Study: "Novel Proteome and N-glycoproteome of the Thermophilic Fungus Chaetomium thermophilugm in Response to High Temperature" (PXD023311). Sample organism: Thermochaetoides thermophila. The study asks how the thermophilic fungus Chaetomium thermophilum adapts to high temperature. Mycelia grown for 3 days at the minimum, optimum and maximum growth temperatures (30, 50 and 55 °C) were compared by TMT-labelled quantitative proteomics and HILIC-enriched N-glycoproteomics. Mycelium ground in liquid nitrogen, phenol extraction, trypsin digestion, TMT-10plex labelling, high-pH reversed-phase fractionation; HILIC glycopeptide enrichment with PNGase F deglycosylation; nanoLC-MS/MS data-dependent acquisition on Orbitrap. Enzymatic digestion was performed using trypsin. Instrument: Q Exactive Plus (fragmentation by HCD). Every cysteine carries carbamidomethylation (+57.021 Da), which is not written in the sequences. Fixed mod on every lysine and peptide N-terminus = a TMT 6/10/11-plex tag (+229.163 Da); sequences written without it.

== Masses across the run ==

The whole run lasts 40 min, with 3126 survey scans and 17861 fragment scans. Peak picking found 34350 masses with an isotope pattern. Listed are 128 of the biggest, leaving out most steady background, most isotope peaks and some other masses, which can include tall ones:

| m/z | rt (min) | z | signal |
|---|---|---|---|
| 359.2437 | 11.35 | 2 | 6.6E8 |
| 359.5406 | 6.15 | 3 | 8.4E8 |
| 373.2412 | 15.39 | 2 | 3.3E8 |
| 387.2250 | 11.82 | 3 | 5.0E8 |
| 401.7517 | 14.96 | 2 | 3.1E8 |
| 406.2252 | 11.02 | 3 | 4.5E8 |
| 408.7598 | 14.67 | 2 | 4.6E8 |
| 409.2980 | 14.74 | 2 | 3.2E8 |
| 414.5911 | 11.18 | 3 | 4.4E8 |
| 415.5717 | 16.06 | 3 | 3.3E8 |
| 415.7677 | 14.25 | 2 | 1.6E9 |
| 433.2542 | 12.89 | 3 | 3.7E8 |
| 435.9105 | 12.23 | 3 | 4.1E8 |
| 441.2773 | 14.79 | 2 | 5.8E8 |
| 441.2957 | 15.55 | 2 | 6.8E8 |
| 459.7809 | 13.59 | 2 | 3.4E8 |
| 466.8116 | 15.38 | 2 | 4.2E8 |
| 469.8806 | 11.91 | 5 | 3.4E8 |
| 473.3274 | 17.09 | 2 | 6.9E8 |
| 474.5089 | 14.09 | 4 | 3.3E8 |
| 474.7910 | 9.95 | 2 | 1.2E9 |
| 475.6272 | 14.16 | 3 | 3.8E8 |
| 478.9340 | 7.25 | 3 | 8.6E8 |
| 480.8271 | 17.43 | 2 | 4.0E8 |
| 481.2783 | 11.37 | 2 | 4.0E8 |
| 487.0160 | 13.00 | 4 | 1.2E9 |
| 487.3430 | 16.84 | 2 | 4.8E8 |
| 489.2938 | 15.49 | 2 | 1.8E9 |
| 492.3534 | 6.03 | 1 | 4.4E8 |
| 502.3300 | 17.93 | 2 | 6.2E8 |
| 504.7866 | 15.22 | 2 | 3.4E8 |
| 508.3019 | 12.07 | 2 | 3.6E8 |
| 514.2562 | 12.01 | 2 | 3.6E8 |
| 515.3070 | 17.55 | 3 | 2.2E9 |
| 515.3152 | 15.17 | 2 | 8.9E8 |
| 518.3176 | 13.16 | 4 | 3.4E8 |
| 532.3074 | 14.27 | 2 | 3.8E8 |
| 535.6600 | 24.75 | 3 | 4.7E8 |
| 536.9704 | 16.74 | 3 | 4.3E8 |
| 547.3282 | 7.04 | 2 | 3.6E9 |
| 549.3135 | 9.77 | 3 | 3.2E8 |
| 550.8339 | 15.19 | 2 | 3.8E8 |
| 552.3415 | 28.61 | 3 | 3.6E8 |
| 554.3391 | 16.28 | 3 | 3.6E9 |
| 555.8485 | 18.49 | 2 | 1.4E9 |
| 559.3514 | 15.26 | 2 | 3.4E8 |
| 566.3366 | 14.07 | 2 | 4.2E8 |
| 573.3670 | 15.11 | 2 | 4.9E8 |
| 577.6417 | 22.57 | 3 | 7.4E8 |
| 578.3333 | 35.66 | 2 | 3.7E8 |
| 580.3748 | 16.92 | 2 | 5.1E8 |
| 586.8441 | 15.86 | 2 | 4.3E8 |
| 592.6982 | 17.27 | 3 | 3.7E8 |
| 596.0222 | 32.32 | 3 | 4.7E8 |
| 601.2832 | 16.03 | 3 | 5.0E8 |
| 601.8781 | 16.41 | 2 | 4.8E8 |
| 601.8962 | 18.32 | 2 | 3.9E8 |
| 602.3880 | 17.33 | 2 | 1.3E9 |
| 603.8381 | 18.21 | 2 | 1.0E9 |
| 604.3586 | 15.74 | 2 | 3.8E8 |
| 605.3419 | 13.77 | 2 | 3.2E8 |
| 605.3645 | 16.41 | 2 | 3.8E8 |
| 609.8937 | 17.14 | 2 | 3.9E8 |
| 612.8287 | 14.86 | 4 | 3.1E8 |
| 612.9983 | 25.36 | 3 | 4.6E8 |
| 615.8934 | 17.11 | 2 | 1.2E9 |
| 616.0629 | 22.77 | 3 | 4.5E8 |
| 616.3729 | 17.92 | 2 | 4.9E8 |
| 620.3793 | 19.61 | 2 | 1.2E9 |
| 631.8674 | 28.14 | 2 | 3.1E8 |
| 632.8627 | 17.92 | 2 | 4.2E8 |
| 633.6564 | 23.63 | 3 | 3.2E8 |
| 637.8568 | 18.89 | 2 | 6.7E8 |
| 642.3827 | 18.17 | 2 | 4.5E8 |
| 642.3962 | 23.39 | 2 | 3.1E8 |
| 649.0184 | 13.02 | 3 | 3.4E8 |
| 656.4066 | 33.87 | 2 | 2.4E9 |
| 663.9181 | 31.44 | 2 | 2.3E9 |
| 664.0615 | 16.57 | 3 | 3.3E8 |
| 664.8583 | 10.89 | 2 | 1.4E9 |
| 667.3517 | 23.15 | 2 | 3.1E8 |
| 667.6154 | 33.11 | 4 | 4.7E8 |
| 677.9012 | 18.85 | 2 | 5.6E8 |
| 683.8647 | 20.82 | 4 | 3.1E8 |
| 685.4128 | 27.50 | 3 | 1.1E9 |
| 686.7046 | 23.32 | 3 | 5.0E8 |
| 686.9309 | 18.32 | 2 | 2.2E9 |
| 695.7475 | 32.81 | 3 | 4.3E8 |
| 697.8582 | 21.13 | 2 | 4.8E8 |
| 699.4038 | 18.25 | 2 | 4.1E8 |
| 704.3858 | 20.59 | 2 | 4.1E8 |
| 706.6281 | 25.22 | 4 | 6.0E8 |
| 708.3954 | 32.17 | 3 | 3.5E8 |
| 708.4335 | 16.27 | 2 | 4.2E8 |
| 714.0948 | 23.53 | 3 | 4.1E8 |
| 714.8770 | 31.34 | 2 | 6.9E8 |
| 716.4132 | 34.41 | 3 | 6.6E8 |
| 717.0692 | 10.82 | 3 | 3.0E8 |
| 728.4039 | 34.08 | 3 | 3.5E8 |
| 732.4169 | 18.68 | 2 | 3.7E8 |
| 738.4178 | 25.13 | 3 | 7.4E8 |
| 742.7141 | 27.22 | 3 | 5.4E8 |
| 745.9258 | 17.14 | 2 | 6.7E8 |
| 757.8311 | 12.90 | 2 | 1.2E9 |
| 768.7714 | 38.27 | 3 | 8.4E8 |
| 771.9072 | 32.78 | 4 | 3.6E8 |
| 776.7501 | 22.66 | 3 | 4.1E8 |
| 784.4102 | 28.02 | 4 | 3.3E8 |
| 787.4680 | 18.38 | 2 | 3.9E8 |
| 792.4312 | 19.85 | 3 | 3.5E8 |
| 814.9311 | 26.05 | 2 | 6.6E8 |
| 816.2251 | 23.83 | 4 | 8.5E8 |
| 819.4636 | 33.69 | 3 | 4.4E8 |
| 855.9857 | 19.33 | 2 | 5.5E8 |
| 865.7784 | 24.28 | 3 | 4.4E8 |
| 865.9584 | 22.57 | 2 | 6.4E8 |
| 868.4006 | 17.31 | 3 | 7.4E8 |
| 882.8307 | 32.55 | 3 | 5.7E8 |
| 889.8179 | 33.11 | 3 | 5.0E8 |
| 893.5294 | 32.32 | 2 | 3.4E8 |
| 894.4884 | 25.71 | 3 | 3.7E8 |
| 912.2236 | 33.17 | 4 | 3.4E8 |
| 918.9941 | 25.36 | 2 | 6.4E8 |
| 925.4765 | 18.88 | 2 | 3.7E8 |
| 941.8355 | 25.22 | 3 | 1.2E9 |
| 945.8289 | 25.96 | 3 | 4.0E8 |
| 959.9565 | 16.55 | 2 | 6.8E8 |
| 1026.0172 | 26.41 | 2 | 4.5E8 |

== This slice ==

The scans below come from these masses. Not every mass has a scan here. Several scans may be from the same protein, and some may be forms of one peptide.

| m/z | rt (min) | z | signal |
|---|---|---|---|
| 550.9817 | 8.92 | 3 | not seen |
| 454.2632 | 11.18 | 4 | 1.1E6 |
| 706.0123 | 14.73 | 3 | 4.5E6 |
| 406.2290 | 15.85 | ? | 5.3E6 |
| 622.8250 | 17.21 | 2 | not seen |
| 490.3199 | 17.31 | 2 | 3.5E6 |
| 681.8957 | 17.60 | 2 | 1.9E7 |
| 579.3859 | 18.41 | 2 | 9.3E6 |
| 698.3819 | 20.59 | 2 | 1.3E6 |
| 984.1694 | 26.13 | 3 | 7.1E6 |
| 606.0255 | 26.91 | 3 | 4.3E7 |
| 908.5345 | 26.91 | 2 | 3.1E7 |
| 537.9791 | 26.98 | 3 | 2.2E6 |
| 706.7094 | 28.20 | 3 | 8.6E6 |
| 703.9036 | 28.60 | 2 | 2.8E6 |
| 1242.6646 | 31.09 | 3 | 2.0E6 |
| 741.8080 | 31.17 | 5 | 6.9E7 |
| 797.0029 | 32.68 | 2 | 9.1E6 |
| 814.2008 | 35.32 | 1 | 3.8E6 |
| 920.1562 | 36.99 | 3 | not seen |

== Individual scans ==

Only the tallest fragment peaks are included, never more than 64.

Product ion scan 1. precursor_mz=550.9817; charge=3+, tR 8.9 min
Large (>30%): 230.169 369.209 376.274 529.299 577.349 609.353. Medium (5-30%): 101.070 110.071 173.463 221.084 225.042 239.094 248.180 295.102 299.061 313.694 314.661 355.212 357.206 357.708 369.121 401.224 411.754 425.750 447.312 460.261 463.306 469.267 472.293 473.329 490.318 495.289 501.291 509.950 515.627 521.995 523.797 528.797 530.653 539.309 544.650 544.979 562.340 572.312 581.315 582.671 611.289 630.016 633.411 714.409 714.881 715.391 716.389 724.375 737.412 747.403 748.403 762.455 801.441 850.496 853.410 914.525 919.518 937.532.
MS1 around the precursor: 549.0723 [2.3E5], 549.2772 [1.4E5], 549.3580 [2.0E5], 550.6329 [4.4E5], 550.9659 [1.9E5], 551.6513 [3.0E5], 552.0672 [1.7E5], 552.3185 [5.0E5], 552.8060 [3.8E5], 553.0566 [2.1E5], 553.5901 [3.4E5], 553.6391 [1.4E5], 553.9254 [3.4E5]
Peptide: LEHQLSHSNK (almost certain)
Fragment ions:
101.070,imm. Q
110.071,imm. H
230.169,whole tag
357.708,y4^2+
369.209,b4^2+
376.274,y1
401.224,y5^2+
425.750,b5^2+
460.261,b6-H2O^2+
469.267,b6^2+
472.293,b2
490.318,y2
528.797,b7-H2O^2+
544.979,precursor-H2O^3+
572.312,b8-H2O^2+
577.349,y3
581.315,b8^2+
609.353,b3
714.409,y4
737.412,b4
801.441,y5
850.496,b5
914.525,y6
919.518,b6-H2O
937.532,b6

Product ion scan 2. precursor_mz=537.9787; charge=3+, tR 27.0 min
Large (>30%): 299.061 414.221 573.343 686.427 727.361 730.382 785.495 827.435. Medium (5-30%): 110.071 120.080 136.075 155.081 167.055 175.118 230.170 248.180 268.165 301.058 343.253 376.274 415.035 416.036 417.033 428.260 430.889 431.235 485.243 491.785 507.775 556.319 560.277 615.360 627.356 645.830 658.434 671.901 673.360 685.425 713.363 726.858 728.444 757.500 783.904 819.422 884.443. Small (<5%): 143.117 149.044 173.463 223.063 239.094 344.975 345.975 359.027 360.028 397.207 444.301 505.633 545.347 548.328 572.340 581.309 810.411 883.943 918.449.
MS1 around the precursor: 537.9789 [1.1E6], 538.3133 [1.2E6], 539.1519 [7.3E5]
Peptide: LTEIVPGLEGQAR (almost certain)
Fragment ions:
155.081,PG internal
175.118,y1
230.170,whole tag
268.165,PGL internal
343.253,b1
397.207,PGLE internal
414.221,y8^2+
431.235,y4
444.301,b2
545.347,a3
560.277,y5
573.343,b3
658.434,a4
673.360,y6
686.427,b4
730.382,y7
757.500,a5
785.495,b5
810.411,y8-NH3
827.435,y8

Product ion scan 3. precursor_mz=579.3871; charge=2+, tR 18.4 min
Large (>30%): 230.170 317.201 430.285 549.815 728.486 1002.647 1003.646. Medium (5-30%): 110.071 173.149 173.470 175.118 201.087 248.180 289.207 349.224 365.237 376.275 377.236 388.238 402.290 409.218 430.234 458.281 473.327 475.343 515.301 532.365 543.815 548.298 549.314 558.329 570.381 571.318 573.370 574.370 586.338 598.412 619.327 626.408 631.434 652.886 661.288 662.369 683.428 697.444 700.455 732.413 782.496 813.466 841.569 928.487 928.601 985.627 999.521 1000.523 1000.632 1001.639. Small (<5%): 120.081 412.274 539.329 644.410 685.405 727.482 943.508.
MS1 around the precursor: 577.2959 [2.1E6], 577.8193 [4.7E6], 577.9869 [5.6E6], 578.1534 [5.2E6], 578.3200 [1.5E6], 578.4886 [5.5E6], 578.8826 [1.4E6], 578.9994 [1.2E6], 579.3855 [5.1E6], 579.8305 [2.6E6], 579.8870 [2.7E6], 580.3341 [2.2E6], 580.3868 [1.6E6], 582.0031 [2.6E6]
Peptide: SLPVGVK (almost certain)
Fragment ions:
230.170,whole tag
289.207,a1
317.201,b1
376.275,y1
402.290,a2
412.274,b2-H2O
430.285,b2
475.343,y2
532.365,y3
570.381,precursor-H2O^2+
598.412,a4
626.408,b4
631.434,y4
683.428,b5
728.486,y5
782.496,b6
841.569,y6

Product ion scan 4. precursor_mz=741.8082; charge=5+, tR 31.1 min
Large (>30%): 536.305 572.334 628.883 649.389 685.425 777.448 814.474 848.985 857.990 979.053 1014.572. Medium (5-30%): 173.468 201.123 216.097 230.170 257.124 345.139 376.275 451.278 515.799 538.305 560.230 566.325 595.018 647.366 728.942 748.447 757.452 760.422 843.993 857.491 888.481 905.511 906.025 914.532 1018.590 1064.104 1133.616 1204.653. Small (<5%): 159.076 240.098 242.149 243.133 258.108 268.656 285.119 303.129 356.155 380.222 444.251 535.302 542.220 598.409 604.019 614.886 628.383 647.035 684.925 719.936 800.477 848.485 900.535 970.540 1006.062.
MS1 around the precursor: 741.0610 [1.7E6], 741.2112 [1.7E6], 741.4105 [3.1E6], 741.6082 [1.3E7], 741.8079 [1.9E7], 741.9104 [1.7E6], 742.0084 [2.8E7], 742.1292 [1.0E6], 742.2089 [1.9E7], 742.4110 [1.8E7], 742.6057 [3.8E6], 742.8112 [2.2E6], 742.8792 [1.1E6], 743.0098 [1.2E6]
Peptide: AQKDELILSGNSLEAVSQSAADIQQICK with an M+1 precursor (almost certain)
Fragment ions:
159.076,SA internal
201.123,LS internal
216.097,SQ internal
230.170,whole tag
242.149,IQ internal
243.133,EL internal
257.124,QQ internal
258.108,AAD internal
268.656,y2^2+
285.119,SQS-H2O internal
303.129,SQS internal
345.139,SAAD internal
376.275,y1
451.278,b4^2+
515.799,b5^2+
536.305,y2
628.883,b7^2+
649.389,y3
685.425,b8^2+
719.936,b9-H2O^2+
728.942,b9^2+
748.447,b10-H2O^2+
757.452,b10^2+
760.422,y4-NH3
777.448,y4
814.474,b11^2+
848.985,b12-H2O^2+
857.990,b12^2+
888.481,y5-NH3
905.511,y5
906.025,b13-NH3^2+
914.532,b13^2+
970.540,b14-NH3^2+
979.053,b14^2+
1006.062,b15-NH3^2+
1014.572,b15^2+
1018.590,y6
1064.104,b16^2+
1133.616,y7
1204.653,y8

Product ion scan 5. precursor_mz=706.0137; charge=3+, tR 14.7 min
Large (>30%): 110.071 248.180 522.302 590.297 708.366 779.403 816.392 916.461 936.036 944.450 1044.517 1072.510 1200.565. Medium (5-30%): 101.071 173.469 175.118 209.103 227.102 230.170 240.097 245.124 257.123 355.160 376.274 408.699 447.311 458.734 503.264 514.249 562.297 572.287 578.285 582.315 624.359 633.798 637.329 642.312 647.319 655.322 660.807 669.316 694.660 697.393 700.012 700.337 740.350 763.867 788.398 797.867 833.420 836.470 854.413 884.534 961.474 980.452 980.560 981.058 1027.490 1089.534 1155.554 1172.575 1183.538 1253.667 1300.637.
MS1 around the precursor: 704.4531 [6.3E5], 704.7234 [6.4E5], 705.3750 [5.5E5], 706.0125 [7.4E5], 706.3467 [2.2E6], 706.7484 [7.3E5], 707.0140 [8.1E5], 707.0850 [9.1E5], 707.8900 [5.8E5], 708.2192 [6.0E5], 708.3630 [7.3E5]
Peptide: SGESPEQQQHAADLFSR (almost certain)
Fragment ions:
101.071,imm. Q
110.071,imm. H
175.118,y1
209.103,HA internal
227.102,PE internal
230.170,whole tag
245.124,y2-NH3
257.123,QQ internal
355.160,PEQ internal
458.734,y8^2+
503.264,b3
514.249,y9-NH3^2+
522.302,y4
572.287,b4-H2O
578.285,y10-NH3^2+
590.297,b4
637.329,y5
642.312,y11-NH3^2+
660.807,b10-NH3^2+
669.316,b10^2+
700.012,precursor-H2O^3+
700.337,precursor-NH3^3+
708.366,y6
740.350,b12^2+
763.867,y13^2+
779.403,y7
788.398,a6
797.867,b13^2+
816.392,b6
854.413,b14^2+
916.461,y8
944.450,b7
1027.490,y9-NH3
1044.517,y9
1072.510,b8
1155.554,y10-NH3
1172.575,y10
1183.538,b9-NH3
1200.565,b9
1300.637,y11

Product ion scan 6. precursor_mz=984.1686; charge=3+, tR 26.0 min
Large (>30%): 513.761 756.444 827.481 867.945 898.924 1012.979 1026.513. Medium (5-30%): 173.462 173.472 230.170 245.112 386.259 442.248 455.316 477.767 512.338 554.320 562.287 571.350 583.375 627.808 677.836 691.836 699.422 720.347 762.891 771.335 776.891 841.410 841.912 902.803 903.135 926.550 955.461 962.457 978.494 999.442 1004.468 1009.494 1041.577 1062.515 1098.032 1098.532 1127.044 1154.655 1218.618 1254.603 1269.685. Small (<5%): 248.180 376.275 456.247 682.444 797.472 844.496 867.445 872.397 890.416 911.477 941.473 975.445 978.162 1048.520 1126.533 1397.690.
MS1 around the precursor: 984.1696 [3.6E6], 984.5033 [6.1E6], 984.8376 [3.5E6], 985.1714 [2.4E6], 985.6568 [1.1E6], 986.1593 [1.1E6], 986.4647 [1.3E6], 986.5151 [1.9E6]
Peptide: NARPNEDPMQGLEDLDVAGPKPE (almost certain)
Fragment ions:
230.170,whole tag
245.112,y2
455.316,PK internal
456.247,b6^2+
512.338,GPK internal
513.761,b7^2+
554.320,b3-NH3
562.287,b8^2+
571.350,b3
583.375,AGPK internal
627.808,b9^2+
691.836,b10^2+
699.422,y4
720.347,b11^2+
756.444,y5
776.891,b12^2+
827.481,y6
841.410,b13^2+
841.912,b13^2+ 13C
890.416,b14-NH3^2+
898.924,b14^2+
926.550,y7
955.461,b15^2+
978.162,precursor-H2O^3+
978.494,precursor-NH3^3+
1004.468,b16-NH3^2+
1009.494,b7-NH3
1012.979,b16^2+
1026.513,b7
1041.577,y8
1062.515,b17^2+
1098.032,b18^2+
1098.532,b18^2+ 13C
1126.533,b19^2+
1127.044,b19^2+ 13C
1154.655,y9
1254.603,b9
1269.685,y10

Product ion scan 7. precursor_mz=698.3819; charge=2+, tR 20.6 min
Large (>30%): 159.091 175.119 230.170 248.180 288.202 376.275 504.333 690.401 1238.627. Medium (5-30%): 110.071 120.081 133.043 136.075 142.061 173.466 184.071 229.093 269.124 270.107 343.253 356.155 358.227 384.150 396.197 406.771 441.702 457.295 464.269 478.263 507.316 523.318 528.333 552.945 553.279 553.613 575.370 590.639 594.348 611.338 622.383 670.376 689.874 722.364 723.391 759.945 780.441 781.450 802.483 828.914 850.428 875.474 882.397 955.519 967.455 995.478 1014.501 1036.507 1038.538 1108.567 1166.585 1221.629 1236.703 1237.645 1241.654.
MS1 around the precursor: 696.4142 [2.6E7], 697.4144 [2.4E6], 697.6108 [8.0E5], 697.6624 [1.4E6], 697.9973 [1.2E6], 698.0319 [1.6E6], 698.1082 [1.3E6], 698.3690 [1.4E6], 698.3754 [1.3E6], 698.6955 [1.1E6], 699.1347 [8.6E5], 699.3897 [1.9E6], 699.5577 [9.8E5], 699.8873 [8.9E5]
Peptide: QYSNCLILR (almost certain)
Fragment ions:
133.043,imm. C(cam)
136.075,imm. Y
175.119,y1
230.170,whole tag
288.202,y2
358.227,b1
689.874,precursor-NH3^2+
722.364,b4
875.474,y7
882.397,b5
995.478,b6
1038.538,y8
1108.567,b7

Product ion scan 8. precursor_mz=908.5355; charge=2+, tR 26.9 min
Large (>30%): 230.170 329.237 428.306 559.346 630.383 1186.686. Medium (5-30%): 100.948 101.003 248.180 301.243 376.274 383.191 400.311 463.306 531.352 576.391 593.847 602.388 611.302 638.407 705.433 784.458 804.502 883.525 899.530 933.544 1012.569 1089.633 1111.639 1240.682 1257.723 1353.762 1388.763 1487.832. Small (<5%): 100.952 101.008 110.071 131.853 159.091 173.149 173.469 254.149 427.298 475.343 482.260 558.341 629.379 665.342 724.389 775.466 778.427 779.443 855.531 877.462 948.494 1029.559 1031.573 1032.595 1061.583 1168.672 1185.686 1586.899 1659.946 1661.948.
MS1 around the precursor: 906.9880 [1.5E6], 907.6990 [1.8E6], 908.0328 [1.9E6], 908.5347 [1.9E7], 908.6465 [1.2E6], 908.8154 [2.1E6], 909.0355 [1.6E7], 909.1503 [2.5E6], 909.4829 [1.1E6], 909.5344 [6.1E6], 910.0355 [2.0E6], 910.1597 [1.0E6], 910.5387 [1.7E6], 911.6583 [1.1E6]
Peptide: VVMAPGVEVEISK (almost certain)
Fragment ions:
230.170,whole tag
254.149,PGV internal
301.243,a1
329.237,b1
376.274,y1
383.191,PGVE internal
400.311,a2
428.306,b2
463.306,y2
482.260,PGVEV internal
531.352,a3
559.346,b3
576.391,y3
593.847,y9^2+
602.388,a4
611.302,PGVEVE internal
630.383,b4
705.433,y4
784.458,b6
804.502,y5
855.531,a7
883.525,b7
899.530,precursor-H2O^2+
933.544,y6
1012.569,b8
1089.633,y8
1111.639,b9
1168.672,y9-H2O
1186.686,y9
1240.682,b10
1257.723,y10
1353.762,b11
1388.763,y11
1487.832,y12

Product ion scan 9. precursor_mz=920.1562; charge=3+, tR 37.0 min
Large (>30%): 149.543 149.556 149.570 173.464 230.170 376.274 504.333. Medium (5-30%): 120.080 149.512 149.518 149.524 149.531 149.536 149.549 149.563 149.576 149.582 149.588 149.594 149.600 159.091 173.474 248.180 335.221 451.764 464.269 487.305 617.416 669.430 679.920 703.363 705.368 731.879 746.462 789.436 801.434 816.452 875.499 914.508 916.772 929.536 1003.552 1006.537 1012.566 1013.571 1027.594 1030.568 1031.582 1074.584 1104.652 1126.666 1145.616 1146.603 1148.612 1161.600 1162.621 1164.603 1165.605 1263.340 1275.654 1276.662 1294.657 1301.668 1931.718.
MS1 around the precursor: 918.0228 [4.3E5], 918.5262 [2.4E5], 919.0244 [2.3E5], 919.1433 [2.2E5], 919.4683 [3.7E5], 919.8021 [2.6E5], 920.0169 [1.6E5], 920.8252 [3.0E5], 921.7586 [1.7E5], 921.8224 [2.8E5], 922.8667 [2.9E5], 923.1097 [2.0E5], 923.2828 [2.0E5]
Peptide: YAPVEIVDEVIAMWEDHRK (highly likely)
Fragment ions:
159.091,imm. W
230.170,whole tag
335.221,y3^2+
376.274,y1
464.269,b2
669.430,y3
789.436,b5
1301.668,y8

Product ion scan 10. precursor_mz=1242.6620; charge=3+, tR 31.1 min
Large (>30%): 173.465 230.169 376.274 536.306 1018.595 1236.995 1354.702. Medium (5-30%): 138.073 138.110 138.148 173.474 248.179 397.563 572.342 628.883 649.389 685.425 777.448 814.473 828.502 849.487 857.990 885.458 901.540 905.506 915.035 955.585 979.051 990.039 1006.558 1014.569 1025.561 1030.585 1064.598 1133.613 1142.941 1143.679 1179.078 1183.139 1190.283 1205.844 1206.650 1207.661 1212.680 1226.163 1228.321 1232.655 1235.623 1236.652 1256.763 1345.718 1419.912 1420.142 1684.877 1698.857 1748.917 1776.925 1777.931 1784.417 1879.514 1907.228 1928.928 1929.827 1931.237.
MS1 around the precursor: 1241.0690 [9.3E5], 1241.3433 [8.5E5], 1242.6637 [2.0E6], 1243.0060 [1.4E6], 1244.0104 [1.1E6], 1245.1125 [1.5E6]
Peptide: no confident match

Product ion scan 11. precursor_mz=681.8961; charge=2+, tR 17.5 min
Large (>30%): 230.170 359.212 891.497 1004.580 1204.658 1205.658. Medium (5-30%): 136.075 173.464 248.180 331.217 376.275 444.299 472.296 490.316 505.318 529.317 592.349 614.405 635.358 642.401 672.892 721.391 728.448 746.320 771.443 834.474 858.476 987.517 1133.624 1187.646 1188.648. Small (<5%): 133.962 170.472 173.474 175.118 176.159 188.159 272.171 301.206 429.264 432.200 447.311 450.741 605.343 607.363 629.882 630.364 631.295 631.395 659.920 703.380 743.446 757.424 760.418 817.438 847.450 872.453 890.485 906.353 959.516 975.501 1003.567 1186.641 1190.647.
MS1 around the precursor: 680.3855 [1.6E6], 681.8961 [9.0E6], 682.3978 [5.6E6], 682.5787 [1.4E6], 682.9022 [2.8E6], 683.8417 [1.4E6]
Peptide: ELGIESEK (almost certain)
Fragment ions:
230.170,whole tag
331.217,a1
359.212,b1
376.275,y1
444.299,a2
472.296,b2
505.318,y2
529.317,b3
592.349,y3
614.405,a4
642.401,b4
672.892,precursor-H2O^2+
703.380,y4-H2O
721.391,y4
743.446,a5
771.443,b5
834.474,y5
858.476,b6
891.497,y6
959.516,a7
987.517,b7
1004.580,y7

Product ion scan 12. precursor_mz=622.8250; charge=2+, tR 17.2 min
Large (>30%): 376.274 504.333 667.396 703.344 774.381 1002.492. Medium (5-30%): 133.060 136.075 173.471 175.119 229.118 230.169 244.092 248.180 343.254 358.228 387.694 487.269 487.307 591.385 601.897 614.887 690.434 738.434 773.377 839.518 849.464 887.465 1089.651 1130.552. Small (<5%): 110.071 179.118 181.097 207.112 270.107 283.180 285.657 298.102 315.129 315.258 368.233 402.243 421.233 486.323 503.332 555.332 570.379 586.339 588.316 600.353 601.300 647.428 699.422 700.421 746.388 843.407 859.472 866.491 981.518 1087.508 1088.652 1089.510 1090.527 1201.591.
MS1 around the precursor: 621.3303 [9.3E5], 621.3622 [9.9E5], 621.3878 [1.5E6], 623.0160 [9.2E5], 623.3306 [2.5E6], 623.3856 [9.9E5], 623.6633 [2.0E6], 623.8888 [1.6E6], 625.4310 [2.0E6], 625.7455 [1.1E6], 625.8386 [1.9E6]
Peptide: unidentified

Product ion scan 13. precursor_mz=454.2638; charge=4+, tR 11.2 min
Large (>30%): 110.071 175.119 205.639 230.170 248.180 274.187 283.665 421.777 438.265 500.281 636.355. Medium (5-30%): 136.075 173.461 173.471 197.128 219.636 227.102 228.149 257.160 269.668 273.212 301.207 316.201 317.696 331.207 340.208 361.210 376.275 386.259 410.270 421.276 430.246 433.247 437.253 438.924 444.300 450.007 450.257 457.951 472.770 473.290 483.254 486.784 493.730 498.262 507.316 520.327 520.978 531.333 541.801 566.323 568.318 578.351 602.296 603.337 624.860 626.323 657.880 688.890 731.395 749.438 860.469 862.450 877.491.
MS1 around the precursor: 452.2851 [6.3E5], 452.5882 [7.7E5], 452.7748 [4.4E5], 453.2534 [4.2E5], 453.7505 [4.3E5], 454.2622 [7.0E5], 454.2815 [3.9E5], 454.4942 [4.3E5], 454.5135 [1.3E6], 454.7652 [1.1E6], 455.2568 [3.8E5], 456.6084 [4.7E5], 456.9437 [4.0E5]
Peptide: AHQLYKDPEVR (almost certain)
Fragment ions:
110.071,imm. H
136.075,imm. Y
175.119,y1
219.636,b2^2+
227.102,PE internal
230.170,whole tag
257.160,y2-NH3
273.212,a1
274.187,y2
283.665,b3^2+
301.207,b1
340.208,b4^2+
410.270,a2
438.265,b2
438.924,b7^3+
450.007,precursor-NH3^4+
450.257,precursor-NH3^4+ 13C
473.290,KD internal
483.254,y4-NH3
486.784,y6^2+
500.281,y4
566.323,b3
568.318,y7^2+
624.860,y8^2+
636.355,YKD internal
657.880,b7^2+
688.890,y9^2+
749.438,LYKD internal

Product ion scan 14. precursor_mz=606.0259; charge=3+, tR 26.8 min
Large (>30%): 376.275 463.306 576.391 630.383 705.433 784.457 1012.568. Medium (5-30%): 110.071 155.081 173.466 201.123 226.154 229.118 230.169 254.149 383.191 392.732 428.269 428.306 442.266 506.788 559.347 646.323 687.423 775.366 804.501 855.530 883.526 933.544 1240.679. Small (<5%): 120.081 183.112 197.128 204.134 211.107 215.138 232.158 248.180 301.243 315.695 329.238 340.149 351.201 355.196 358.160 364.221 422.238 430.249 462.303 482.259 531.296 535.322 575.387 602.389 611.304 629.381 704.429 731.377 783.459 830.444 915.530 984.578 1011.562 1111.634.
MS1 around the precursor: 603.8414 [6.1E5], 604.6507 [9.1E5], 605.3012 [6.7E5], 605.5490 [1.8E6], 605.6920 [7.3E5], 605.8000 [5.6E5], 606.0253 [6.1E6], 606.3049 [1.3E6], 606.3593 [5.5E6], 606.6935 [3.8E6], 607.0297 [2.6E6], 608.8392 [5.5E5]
Same neutral mass as scan 8, at another charge and at about the same time. Recurring here: that scan's b9, b10, y1, y2, y3, y4, y5 and y6.
Peptide: VVMAPGVEVEISK (almost certain)
Fragment ions:
155.081,PG internal
183.112,IS-H2O internal
201.123,IS internal
211.107,VE-H2O internal
229.118,VE internal
230.169,whole tag
232.158,y2^2+
254.149,PGV internal
301.243,a1
329.238,b1
340.149,EVE-H2O internal
358.160,EVE internal
376.275,y1
383.191,PGVE internal
428.306,b2
463.306,y2
482.259,PGVEV internal
559.347,b3
576.391,y3
602.389,a4
611.304,PGVEVE internal
630.383,b4
687.423,y4-H2O
705.433,y4
784.457,b6
804.501,y5
855.530,a7
883.526,b7
915.530,y6-H2O
933.544,y6
984.578,a8
1012.568,b8
1111.634,b9
1240.679,b10

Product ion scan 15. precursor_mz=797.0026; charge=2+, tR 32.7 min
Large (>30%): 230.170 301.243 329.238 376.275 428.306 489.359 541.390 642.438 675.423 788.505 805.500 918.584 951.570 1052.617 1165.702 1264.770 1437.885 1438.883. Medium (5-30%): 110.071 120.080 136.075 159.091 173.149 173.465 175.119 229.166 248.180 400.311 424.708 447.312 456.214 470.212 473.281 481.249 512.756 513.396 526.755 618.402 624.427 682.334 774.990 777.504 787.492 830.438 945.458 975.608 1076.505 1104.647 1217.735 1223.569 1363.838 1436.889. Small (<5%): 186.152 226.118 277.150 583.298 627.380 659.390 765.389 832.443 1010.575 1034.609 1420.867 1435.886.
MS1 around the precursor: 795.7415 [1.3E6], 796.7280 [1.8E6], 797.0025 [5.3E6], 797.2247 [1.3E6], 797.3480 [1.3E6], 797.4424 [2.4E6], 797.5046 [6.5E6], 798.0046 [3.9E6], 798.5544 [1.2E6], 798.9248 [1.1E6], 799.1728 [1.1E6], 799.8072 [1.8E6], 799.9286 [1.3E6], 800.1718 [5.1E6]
Peptide: VVITYLGELK (almost certain)
Fragment ions:
136.075,imm. Y
230.170,whole tag
301.243,a1
329.238,b1
376.275,y1
400.311,a2
428.306,b2
489.359,y2
513.396,a3
541.390,b3
618.402,y3
624.427,b4-H2O
642.438,b4
675.423,y4
777.504,a5
787.492,b5-H2O
788.505,y5
805.500,b5
918.584,b6
951.570,y6
975.608,b7
1034.609,y7-H2O
1052.617,y7
1104.647,b8
1165.702,y8
1217.735,b9
1264.770,y9

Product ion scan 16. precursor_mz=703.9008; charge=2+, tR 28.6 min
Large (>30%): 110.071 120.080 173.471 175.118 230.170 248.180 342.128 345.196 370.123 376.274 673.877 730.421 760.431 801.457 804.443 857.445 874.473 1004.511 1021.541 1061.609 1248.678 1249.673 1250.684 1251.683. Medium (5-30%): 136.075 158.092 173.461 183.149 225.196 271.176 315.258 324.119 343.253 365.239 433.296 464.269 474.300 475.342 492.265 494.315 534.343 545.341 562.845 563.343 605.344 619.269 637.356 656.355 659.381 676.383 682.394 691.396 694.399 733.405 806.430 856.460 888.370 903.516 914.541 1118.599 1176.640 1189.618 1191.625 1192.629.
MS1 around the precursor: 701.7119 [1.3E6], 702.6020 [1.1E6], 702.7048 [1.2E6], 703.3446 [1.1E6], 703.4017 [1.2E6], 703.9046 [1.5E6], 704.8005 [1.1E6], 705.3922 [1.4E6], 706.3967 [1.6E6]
Peptide: DFLAGAVSGALR with an M+1 precursor (almost certain)
Fragment ions:
120.080,imm. F
158.092,y1-NH3
175.118,y1
230.170,whole tag
271.176,y2-NH3
345.196,b1
464.269,a2
492.265,b2
605.344,b3
676.383,b4
694.399,precursor-H2O^2+
730.421,y8
733.405,b5
801.457,y9
804.443,b6
903.516,b7
914.541,y10
1061.609,y11
1118.599,b10

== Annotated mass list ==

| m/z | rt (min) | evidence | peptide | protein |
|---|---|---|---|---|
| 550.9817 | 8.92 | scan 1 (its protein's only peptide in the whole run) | LEHQLSHSNK | Trehalose-6-phosphate synthase-like protein (G0SBC0) (rests on one peptide) |
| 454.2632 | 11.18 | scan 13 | AHQLYKDPEVR | RNA binding protein (G0S1M4) |
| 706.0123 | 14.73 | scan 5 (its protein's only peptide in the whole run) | SGESPEQQQHAADLFSR | Cyclin dependent-like protein (G0RZD3) (rests on one peptide) |
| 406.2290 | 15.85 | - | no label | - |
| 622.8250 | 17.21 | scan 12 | no label | - |
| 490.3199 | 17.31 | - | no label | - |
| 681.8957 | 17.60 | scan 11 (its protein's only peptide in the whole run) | ELGIESEK | Pyridoxal phosphate homeostasis protein (G0RYP2) (rests on one peptide) |
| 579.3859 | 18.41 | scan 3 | SLPVGVK | von Willebrand domain-containing protein (G0RZR5) |
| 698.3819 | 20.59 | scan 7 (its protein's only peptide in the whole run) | QYSNCLILR | RmlD-like substrate binding domain-containing protein (G0SAU5) (rests on one peptide) |
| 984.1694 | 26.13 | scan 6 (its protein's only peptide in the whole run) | NARPNEDPMQGLEDLDVAGPKPE | Putative cyclophilin protein (G0RZE2) (rests on one peptide) |
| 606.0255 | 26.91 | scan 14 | VVMAPGVEVEISK | 60S ribosomal protein l9-like protein (G0S0E5) |
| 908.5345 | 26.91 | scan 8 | VVMAPGVEVEISK | 60S ribosomal protein l9-like protein (G0S0E5) |
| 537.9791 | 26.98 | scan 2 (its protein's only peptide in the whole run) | LTEIVPGLEGQAR | BHLH domain-containing protein (G0S0G6) (rests on one peptide) |
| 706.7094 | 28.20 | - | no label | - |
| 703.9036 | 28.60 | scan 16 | DFLAGAVSGALR with an M+1 precursor | RNA binding protein (G0S1M4) |
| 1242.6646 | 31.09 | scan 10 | no label | - |
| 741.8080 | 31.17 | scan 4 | AQKDELILSGNSLEAVSQSAADIQQICK with an M+1 precursor | 60S ribosomal protein l9-like protein (G0S0E5) |
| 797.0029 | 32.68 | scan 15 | VVITYLGELK | von Willebrand domain-containing protein (G0RZR5) |
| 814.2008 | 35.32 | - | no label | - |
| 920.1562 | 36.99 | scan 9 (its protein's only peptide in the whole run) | YAPVEIVDEVIAMWEDHRK | serine--tRNA ligase (G0S7G2) (rests on one peptide) |

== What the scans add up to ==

- Scans 3 and 15: 2 peptides of von Willebrand domain-containing protein (CTHT_0003900, G0RZR5, Chaetomium thermophilum). These scans cover residues 143-152 and 324-330 of its 988 residues.
- Scans 4, 8 and 14: 2 peptides of 60S ribosomal protein l9-like protein (CTHT_0009740, G0S0E5, Chaetomium thermophilum). These scans cover residues 165-205 of its 229 residues.
- Scans 13 and 16: 2 peptides of RNA binding protein (CTHT_0014120, G0S1M4, Chaetomium thermophilum). These scans cover residues 656-667 and 728-738 of its 988 residues.